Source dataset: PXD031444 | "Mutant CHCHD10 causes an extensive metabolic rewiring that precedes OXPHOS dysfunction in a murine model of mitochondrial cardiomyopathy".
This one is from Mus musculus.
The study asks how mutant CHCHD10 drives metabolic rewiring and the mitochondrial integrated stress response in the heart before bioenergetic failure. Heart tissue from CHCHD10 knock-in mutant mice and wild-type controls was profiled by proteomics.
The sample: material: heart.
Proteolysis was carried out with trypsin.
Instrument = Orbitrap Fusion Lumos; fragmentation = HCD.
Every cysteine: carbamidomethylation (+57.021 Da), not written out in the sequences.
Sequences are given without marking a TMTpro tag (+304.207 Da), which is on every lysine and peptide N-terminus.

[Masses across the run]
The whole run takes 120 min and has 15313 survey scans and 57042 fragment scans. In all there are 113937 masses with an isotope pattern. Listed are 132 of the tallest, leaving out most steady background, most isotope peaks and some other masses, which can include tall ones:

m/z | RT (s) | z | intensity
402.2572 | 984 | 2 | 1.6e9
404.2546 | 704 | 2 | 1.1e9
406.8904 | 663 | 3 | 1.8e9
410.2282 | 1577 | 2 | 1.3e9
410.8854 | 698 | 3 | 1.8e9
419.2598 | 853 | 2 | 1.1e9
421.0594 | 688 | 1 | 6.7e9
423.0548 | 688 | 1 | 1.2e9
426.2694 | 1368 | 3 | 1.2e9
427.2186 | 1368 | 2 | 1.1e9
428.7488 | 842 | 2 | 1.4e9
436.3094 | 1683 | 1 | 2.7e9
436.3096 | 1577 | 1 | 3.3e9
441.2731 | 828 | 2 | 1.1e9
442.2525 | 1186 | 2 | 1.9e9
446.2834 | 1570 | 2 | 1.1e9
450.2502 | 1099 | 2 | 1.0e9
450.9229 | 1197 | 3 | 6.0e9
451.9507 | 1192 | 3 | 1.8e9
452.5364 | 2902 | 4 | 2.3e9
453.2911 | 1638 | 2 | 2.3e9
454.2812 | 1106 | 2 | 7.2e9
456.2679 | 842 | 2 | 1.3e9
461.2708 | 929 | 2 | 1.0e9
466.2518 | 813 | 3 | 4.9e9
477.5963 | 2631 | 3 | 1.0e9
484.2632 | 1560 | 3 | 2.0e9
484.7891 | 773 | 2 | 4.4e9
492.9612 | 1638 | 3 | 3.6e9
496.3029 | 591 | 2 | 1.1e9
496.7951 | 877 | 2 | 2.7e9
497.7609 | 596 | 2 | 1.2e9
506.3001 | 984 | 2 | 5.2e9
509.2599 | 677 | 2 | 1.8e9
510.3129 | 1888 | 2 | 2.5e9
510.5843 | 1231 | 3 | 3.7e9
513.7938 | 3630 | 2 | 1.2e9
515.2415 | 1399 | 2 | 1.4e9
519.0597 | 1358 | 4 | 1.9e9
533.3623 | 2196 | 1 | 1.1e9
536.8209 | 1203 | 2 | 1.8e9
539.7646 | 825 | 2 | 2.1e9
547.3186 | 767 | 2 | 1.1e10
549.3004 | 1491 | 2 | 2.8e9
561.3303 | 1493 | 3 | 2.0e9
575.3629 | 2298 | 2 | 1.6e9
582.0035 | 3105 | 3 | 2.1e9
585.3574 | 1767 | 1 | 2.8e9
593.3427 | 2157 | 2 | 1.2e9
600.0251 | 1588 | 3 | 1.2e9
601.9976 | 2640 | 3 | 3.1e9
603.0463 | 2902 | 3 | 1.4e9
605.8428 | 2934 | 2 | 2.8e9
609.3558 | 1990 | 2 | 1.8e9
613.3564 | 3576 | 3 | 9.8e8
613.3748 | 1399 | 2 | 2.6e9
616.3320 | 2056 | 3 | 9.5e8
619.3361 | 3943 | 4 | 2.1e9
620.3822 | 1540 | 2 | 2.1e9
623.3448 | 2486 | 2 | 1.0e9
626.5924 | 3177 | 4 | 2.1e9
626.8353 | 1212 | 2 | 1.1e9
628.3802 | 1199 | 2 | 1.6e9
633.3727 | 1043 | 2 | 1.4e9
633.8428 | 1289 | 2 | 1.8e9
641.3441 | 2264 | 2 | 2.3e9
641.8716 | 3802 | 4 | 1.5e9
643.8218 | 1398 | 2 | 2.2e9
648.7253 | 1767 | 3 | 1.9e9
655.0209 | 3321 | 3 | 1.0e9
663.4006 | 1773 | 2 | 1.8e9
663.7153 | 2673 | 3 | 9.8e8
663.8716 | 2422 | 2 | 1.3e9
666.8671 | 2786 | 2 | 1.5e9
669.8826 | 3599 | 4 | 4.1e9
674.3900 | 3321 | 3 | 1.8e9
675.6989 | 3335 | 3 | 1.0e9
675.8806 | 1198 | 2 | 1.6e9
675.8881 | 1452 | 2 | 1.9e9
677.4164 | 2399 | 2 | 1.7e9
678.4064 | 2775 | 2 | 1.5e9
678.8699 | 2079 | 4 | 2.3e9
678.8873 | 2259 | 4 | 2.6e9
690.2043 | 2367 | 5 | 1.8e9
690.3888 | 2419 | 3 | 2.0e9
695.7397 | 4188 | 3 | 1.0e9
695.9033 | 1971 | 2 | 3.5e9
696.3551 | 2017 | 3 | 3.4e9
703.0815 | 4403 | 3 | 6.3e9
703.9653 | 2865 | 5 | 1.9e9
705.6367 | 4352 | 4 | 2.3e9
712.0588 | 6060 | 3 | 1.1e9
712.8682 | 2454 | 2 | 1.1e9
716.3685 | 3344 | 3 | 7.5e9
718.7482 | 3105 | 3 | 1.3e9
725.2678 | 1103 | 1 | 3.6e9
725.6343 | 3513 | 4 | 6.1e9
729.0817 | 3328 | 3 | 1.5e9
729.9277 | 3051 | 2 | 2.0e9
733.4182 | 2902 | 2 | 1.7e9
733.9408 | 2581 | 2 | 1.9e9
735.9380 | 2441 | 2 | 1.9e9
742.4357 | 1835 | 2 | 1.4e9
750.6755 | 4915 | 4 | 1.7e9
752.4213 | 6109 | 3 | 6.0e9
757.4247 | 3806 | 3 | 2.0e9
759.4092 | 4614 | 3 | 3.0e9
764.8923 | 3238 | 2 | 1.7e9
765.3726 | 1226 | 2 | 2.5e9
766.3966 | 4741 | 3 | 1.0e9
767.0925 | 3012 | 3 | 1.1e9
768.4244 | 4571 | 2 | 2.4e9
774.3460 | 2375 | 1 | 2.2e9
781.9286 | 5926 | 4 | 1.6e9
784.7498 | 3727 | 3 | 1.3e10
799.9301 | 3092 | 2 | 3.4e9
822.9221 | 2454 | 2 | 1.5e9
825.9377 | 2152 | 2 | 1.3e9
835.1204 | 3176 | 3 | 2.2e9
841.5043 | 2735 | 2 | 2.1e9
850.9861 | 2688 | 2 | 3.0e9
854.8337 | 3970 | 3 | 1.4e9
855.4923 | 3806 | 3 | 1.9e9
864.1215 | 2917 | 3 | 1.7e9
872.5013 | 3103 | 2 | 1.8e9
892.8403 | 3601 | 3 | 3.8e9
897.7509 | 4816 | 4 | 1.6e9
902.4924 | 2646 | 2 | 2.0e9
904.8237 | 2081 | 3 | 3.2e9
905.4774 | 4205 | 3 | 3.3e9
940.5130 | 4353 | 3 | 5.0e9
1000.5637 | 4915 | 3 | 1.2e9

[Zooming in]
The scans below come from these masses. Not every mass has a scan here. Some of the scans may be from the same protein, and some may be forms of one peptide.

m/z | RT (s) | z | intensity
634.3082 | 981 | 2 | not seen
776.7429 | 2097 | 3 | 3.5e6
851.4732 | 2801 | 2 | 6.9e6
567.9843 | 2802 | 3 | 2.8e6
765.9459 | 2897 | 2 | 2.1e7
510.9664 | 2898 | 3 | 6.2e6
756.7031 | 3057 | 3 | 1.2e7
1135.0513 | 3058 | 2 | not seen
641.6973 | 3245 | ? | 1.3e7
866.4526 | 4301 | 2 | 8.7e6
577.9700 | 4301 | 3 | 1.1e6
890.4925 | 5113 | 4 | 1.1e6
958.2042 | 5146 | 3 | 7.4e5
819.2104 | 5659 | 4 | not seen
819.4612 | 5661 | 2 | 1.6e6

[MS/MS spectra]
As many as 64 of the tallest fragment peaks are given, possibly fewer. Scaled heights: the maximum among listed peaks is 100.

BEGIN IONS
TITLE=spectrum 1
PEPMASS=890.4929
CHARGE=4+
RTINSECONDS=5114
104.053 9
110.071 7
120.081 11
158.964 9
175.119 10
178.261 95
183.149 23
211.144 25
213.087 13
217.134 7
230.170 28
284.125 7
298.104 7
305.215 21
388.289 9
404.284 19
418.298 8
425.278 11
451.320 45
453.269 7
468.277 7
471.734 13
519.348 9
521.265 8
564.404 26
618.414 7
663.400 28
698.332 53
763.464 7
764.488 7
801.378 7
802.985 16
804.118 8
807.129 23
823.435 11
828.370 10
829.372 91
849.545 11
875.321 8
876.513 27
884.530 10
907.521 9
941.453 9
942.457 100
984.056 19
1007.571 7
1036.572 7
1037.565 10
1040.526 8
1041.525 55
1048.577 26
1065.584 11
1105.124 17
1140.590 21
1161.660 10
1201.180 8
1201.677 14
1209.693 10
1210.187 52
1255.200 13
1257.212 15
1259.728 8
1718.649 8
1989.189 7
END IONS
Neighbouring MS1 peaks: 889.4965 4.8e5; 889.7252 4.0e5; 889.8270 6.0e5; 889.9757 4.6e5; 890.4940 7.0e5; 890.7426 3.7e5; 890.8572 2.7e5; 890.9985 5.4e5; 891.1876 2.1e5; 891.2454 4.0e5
Matches:
1) YDDMLVVPIIENTPEEKDLKER, 99%
Protein: Methylthioribulose-1-phosphate dehydratase (Apip, Q9WVQ5)
Fragment annotation: {"y1": 175.119, "y4": 849.545, "y4++": 425.278, "y7++": 763.464, "y9++": 876.513, "y11++": 984.056, "y12++": 1048.577, "y13++": 1105.124, "y14++": 1161.660, "y15++": 1210.187, "y15+++": 807.129, "y16++": 1259.728, "b1": 468.277, "b3": 698.332, "b4": 829.372, "b5": 942.457, "b6": 1041.525, "b7": 1140.590, "y15-H2O++": 1201.180, "y15-NH3++": 1201.677, "a4": 801.378, "int. PI-CO": 183.149, "int. PI": 211.144, "int. PIIE": 453.269, "immonium M": 104.053, "whole tag": 305.215}

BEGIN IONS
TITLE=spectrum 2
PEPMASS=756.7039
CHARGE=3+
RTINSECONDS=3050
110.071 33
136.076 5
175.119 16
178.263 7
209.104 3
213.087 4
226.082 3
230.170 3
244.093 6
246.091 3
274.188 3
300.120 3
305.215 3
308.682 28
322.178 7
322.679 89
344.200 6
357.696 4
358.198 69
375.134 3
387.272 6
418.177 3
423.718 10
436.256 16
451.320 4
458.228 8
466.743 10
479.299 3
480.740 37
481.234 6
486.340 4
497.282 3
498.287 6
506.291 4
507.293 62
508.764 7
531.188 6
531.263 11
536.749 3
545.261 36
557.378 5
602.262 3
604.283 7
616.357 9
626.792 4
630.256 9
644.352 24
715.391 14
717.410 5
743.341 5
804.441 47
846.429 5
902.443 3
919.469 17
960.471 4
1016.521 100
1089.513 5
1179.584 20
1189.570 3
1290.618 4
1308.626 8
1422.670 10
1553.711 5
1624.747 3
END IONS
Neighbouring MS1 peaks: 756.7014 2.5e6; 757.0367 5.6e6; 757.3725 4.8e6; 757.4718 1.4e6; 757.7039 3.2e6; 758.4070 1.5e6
Matches:
1) MAHAMNEYPDSCAVLVR, 99%
Protein: Methylthioribulose-1-phosphate dehydratase (Apip, Q9WVQ5)
Fragment annotation: {"y1": 175.119, "y2": 274.188, "y3": 387.272, "y4": 486.340, "y5": 557.378, "y6": 717.410, "y7": 804.441, "y8": 919.469, "y9": 1016.521, "y9++": 508.764, "y10": 1179.584, "y11": 1308.626, "y12": 1422.670, "y13": 1553.711, "y14": 1624.747, "b1": 436.256, "b2": 507.293, "b3": 644.352, "b3++": 322.679, "b4": 715.391, "b4++": 358.198, "b5": 846.429, "b5++": 423.718, "b6": 960.471, "b6++": 480.740, "b7": 1089.513, "b7++": 545.261, "b8++": 626.792, "y8-NH3": 902.443, "y11-H2O": 1290.618, "b7-NH3++": 536.749, "a2": 479.299, "a3": 616.357, "int. AH": 209.104, "int. PD": 213.087, "int. NE-H2O": 226.082, "int. NE": 244.093, "int. MN": 246.091, "int. PDS": 300.120, "int. MNE": 375.134, "int. SCAV": 418.177, "int. PDSCA": 531.188, "int. PDSCAV": 630.256, "immonium H": 110.071, "immonium Y": 136.076, "whole tag": 305.215}

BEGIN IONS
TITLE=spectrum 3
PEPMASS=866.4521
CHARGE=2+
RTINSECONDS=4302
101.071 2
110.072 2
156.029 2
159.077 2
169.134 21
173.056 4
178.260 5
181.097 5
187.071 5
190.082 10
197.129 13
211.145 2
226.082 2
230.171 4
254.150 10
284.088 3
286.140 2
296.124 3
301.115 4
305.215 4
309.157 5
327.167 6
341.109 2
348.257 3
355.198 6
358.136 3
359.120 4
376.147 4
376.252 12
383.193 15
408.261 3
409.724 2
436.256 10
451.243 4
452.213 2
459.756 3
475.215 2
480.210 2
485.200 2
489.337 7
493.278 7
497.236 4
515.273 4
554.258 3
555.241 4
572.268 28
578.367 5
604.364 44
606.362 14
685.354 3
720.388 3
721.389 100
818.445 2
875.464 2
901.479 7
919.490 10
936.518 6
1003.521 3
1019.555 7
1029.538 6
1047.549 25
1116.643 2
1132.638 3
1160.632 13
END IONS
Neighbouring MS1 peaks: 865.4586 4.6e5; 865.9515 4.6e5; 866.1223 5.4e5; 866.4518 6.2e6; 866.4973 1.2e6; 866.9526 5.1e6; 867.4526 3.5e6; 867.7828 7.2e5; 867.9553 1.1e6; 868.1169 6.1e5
Matches:
1) MGLDPTQLPVGENG, 99%
Protein: Methylthioribulose-1-phosphate dehydratase (Apip, Q9WVQ5)
Fragment annotation: {"y2": 190.082, "y4": 376.147, "y5": 475.215, "y6": 572.268, "y7": 685.354, "b1": 436.256, "b2": 493.278, "b3": 606.362, "b4": 721.389, "b5": 818.445, "b6": 919.490, "b7": 1047.549, "b8": 1160.632, "y2-NH3": 173.056, "y3-H2O": 301.115, "y4-H2O": 358.136, "y4-NH3": 359.120, "y6-H2O": 554.258, "y6-NH3": 555.241, "b6-H2O": 901.479, "b7-H2O": 1029.538, "a1": 408.261, "a3": 578.367, "a7": 1019.555, "a8": 1132.638, "int. GE-CO": 159.077, "int. PV-CO": 169.134, "int. GE": 187.071, "int. PV": 197.129, "int. LP": 211.145, "int. PVG": 254.150, "int. GLD": 286.140, "int. PTQ-H2O": 309.157, "int. PTQ": 327.167, "int. GLDP": 383.193, "int. PVGEN": 497.236, "immonium Q": 101.071, "whole tag": 305.215}

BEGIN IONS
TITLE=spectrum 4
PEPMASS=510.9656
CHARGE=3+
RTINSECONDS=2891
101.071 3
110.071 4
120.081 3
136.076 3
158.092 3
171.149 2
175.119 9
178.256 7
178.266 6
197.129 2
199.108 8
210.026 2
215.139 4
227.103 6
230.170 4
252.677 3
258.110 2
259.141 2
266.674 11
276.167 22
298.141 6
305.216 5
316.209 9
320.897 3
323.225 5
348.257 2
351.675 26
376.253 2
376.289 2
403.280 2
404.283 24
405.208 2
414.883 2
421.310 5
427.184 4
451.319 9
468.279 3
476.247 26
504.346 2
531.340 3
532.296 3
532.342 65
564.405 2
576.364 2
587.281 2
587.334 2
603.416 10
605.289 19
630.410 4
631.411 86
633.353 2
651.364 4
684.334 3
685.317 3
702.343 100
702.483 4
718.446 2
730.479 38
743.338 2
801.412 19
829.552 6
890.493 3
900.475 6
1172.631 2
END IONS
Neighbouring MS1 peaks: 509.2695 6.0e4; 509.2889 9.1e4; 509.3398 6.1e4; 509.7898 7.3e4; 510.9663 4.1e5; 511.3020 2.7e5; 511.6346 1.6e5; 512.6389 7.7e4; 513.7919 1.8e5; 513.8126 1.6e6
Matches:
1) VQVVVPEAETR, 99%
Protein: BOS complex subunit NOMO1 (Nomo1, Q6GQT9)
Fragment annotation: {"y1": 175.119, "y2": 276.167, "y3": 405.208, "y4": 476.247, "y5": 605.289, "y6": 702.343, "y6++": 351.675, "y7": 801.412, "y8": 900.475, "b1": 404.283, "b2": 532.342, "b3": 631.411, "b4": 730.479, "b5": 829.552, "y1-NH3": 158.092, "y2-NH3": 259.141, "y5-H2O": 587.281, "y6-H2O": 684.334, "y6-NH3": 685.317, "a1": 376.289, "a2": 504.346, "a3": 603.416, "a4": 702.483, "int. VP": 197.129, "int. PE-CO": 199.108, "int. PE": 227.103, "int. PEA": 298.141, "int. PEAE": 427.184, "immonium Q": 101.071, "whole tag": 305.216}

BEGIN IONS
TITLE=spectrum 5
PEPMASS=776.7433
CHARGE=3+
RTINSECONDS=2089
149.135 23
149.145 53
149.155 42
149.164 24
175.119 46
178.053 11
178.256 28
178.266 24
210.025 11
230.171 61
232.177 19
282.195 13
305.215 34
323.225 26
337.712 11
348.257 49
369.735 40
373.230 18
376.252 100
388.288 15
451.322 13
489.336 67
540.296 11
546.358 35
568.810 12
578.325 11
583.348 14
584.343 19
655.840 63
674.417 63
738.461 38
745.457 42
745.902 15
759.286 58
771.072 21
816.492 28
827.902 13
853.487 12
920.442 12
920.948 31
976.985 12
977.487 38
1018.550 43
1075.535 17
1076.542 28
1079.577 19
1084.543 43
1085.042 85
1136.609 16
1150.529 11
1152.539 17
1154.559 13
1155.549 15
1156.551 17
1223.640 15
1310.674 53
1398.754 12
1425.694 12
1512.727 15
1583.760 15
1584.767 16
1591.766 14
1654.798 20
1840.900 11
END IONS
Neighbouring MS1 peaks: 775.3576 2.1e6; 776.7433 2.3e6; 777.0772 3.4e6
Matches:
1) ALGQAASDSSGPEDMKR, 99%
Protein: BOS complex subunit NOMO1 (Nomo1, Q6GQT9)
Fragment annotation: {"y1": 175.119, "y3": 738.461, "y3++": 369.735, "y4": 853.487, "y6": 1079.577, "y6++": 540.296, "y7": 1136.609, "y7++": 568.810, "y8": 1223.640, "y9": 1310.674, "y9++": 655.840, "y10": 1425.694, "y11": 1512.727, "y12": 1583.760, "y13": 1654.798, "y13++": 827.902, "y15++": 920.442, "y16++": 976.985, "b1": 376.252, "b2": 489.336, "b3": 546.358, "b4": 674.417, "b5": 745.457, "b6": 816.492, "b8": 1018.550, "a1": 348.257, "precursor-NH3+++": 771.072, "whole tag": 305.215, "y12 iso1": 1584.767}

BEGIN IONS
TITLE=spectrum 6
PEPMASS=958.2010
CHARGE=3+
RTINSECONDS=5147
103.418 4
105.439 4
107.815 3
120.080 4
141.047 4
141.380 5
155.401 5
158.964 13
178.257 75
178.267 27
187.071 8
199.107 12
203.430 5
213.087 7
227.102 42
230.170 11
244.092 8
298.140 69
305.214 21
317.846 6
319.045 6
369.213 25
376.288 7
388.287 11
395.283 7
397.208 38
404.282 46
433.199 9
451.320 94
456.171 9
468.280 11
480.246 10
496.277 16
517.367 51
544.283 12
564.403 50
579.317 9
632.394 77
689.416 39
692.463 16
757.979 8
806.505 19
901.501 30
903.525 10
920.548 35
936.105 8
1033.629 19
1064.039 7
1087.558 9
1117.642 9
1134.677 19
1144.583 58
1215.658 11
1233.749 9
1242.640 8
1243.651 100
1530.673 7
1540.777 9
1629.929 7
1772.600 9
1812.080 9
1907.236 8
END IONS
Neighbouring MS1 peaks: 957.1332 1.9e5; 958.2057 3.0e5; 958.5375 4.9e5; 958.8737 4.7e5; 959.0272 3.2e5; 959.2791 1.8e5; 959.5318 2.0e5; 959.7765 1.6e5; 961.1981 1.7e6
Matches:
1) VLN(deam)GPDGEGVPEAVVTLNNQIK, 99%
Protein: BOS complex subunit NOMO1 (Nomo1, Q6GQT9)
Fragment annotation: {"y1": 451.320, "y2": 564.403, "y3": 692.463, "y4": 806.505, "y5": 920.548, "y6": 1033.629, "y7": 1134.677, "y8": 1233.749, "b1": 404.282, "b2": 517.367, "b3": 632.394, "b4": 689.416, "b6": 901.501, "b8": 1087.558, "b9": 1144.583, "b10": 1243.651, "b13": 1540.777, "y5-NH3": 903.525, "a1": 376.288, "a10": 1215.658, "int. GE": 187.071, "int. PE-CO": 199.107, "int. PD": 213.087, "int. PE": 227.102, "int. GEG": 244.092, "int. PEA": 298.140, "int. VPEA": 397.208, "int. PDGEG": 456.171, "int. PEAVV": 496.277, "whole tag": 305.214}

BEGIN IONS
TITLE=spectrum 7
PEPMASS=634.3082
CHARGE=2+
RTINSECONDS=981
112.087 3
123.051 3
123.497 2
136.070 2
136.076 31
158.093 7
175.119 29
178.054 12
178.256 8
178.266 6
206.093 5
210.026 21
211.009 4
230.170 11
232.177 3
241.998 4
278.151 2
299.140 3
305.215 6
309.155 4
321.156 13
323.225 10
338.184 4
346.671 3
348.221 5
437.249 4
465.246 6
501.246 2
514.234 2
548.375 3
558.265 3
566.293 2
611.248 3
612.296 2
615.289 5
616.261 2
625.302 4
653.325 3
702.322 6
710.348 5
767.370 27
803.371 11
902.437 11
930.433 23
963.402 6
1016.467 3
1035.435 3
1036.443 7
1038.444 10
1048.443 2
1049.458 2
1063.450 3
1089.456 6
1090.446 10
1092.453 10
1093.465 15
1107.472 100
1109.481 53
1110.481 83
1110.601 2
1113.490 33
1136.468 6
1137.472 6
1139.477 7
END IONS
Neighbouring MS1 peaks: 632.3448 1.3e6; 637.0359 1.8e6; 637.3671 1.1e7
Matches:
1) CTSGGYYR, 99%
Protein: Methylthioribulose-1-phosphate dehydratase (Apip, Q9WVQ5)
Fragment annotation: {"y1": 175.119, "y2": 338.184, "y3": 501.246, "y4": 558.265, "y5": 615.289, "y6": 702.322, "y7": 803.371, "b1": 465.246, "b2": 566.293, "b3": 653.325, "b4": 710.348, "b5": 767.370, "b6": 930.433, "y1-NH3": 158.093, "y2-NH3": 321.156, "a1": 437.249, "a6": 902.437, "precursor-H2O++": 625.302, "immonium R-NH3": 112.087, "immonium Y": 136.076, "whole tag": 305.215}

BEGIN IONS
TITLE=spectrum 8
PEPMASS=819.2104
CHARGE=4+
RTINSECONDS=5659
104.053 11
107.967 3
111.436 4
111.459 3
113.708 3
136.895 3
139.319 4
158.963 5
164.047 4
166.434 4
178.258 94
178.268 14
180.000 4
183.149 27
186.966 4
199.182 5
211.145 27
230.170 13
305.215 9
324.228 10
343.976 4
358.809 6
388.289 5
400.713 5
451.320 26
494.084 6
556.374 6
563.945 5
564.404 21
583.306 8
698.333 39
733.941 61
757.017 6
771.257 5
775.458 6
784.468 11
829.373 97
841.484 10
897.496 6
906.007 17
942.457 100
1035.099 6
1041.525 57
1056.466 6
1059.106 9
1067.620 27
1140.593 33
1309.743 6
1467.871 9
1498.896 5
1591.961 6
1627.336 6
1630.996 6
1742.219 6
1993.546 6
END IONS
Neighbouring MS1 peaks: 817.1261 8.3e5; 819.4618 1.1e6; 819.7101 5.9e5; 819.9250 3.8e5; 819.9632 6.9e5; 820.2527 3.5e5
Against scan 1, this peptide measures about 285.13 Da lighter. Shared peaks include scan 1's b3, b4, b5, b6 and b7. Moved by the same mass, divided by the ion's charge: that scan's y4 to 564.404 (y2 here), y9++ to 733.941 (y7++ here), y11++ to 841.484 (y9++ here), y12++ to 906.007 (y10++ here), y15++ to 1067.620 (y13++ here).
Matches:
1) YDDMLVVPIIENTPEEKDLK, 99%
Protein: Methylthioribulose-1-phosphate dehydratase (Apip, Q9WVQ5)
Fragment annotation: {"y1": 451.320, "y2": 564.404, "y4++": 556.374, "y7++": 733.941, "y8++": 784.468, "y9++": 841.484, "y10++": 906.007, "y13++": 1067.620, "b2": 583.306, "b3": 698.333, "b4": 829.373, "b5": 942.457, "b6": 1041.525, "b7": 1140.593, "y8-H2O++": 775.458, "y10-NH3++": 897.496, "y13-NH3++": 1059.106, "int. PI-CO": 183.149, "int. PI": 211.145, "int. PII": 324.228, "immonium M": 104.053, "whole tag": 305.215}

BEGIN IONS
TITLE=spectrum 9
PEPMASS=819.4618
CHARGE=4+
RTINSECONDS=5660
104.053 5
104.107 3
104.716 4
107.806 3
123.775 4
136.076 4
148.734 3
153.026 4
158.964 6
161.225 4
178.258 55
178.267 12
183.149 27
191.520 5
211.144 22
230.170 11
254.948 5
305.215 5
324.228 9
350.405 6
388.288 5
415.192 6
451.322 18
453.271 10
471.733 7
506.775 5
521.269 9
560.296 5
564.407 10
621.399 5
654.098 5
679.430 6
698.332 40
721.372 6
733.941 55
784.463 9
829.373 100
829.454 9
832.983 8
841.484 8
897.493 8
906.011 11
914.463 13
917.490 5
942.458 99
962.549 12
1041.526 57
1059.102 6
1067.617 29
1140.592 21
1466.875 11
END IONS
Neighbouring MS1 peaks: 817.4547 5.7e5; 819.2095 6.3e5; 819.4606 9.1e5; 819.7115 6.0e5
Matches:
1) YDDMLVVPIIENTPEEKDLK isolated at M+1, 99%
Protein: Methylthioribulose-1-phosphate dehydratase (Apip, Q9WVQ5)
Fragment annotation: {"y1": 451.322, "y2": 564.407, "y3": 679.430, "y7": 1466.875, "y7++": 733.941, "y8++": 784.463, "y9++": 841.484, "y10++": 906.011, "y11++": 962.549, "y13++": 1067.617, "b3": 698.332, "b4": 829.373, "b5": 942.458, "b6": 1041.526, "b7": 1140.592, "y10-NH3++": 897.493, "y13-NH3++": 1059.102, "a5": 914.463, "int. PI-CO": 183.149, "int. PI": 211.144, "int. PII": 324.228, "int. PIIE": 453.271, "immonium M": 104.053, "immonium Y": 136.076, "whole tag": 305.215}

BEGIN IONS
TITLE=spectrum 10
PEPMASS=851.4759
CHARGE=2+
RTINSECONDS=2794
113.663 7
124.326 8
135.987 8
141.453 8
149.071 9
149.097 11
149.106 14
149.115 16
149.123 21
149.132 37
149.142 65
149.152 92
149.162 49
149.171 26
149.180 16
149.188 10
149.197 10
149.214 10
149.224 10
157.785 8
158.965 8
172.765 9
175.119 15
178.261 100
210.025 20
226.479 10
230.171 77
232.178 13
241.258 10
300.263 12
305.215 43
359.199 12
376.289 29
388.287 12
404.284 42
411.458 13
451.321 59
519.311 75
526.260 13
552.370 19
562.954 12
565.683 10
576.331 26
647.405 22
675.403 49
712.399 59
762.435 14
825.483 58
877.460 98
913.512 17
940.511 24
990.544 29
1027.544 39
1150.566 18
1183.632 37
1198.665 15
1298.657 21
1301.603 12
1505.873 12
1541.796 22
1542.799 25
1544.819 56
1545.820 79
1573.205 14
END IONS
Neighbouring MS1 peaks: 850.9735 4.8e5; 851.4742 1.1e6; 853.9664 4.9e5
Matches:
1) VDGVSDICTK, 99%
Protein: BOS complex subunit NOMO1 (Nomo1, Q6GQT9)
Fragment annotation: {"y1": 451.321, "y2": 552.370, "y3": 712.399, "y4": 825.483, "y5": 940.511, "y6": 1027.544, "y8": 1183.632, "y9": 1298.657, "b1": 404.284, "b2": 519.311, "b3": 576.331, "b4": 675.403, "b5": 762.435, "b6": 877.460, "b7": 990.544, "b8": 1150.566, "a1": 376.289, "a4": 647.405, "whole tag": 305.215}

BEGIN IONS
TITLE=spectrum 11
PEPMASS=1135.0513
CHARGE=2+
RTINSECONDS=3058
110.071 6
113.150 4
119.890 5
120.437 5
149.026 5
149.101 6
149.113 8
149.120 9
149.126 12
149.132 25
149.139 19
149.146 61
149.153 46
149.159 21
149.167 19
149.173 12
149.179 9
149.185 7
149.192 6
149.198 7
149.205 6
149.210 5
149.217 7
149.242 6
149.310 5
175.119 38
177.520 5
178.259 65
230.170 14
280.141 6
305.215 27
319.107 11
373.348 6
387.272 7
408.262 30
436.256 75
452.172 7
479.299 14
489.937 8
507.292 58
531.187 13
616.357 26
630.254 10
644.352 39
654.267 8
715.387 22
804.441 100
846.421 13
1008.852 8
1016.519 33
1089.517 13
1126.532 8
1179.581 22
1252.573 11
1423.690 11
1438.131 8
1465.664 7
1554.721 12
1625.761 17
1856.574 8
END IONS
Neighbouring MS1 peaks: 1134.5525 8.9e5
Matches:
1) MAHAMNEYPDSCAVLVR isolated at M+1, 99%
Protein: Methylthioribulose-1-phosphate dehydratase (Apip, Q9WVQ5)
Fragment annotation: {"y1": 175.119, "y3": 387.272, "y7": 804.441, "y9": 1016.519, "y10": 1179.581, "b1": 436.256, "b2": 507.292, "b3": 644.352, "b4": 715.387, "b5": 846.421, "b7": 1089.517, "b8": 1252.573, "a1": 408.262, "a2": 479.299, "a3": 616.357, "int. AHA": 280.141, "int. SCA": 319.107, "int. PDSCA": 531.187, "int. PDSCAV": 630.254, "immonium H": 110.071, "whole tag": 305.215}

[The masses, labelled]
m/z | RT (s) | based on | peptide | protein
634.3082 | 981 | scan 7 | CTSGGYYR | Apip
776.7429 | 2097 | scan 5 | ALGQAASDSSGPEDMKR | Nomo1
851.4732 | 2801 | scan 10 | VDGVSDICTK | Nomo1
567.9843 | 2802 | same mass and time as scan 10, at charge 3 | VDGVSDICTK | Nomo1
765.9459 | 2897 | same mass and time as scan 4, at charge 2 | VQVVVPEAETR | Nomo1
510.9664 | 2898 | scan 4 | VQVVVPEAETR | Nomo1
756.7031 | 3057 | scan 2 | MAHAMNEYPDSCAVLVR | Apip
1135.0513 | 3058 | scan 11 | MAHAMNEYPDSCAVLVR isolated at M+1 | Apip
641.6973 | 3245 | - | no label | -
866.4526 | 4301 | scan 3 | MGLDPTQLPVGENG | Apip
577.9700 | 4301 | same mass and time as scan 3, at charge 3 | MGLDPTQLPVGENG | Apip
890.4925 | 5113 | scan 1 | YDDMLVVPIIENTPEEKDLKER | Apip
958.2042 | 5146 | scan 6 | VLN(deam)GPDGEGVPEAVVTLNNQIK | Nomo1
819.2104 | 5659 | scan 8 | YDDMLVVPIIENTPEEKDLK | Apip
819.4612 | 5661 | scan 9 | YDDMLVVPIIENTPEEKDLK isolated at M+1 | Apip

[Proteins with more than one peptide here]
- Scans 1, 2, 3, 7, 8, 9 and 11: 5 peptides of Methylthioribulose-1-phosphate dehydratase (Apip, Q9WVQ5). These scans cover residues 146-192 and 226-239 of its 241 residues.
- Scans 4, 5, 6 and 10: 4 peptides of BOS complex subunit NOMO1 (Nomo1, Q6GQT9). These scans cover residues 101-110, 327-348, 456-466 and 1188-1204 of its 1214 residues.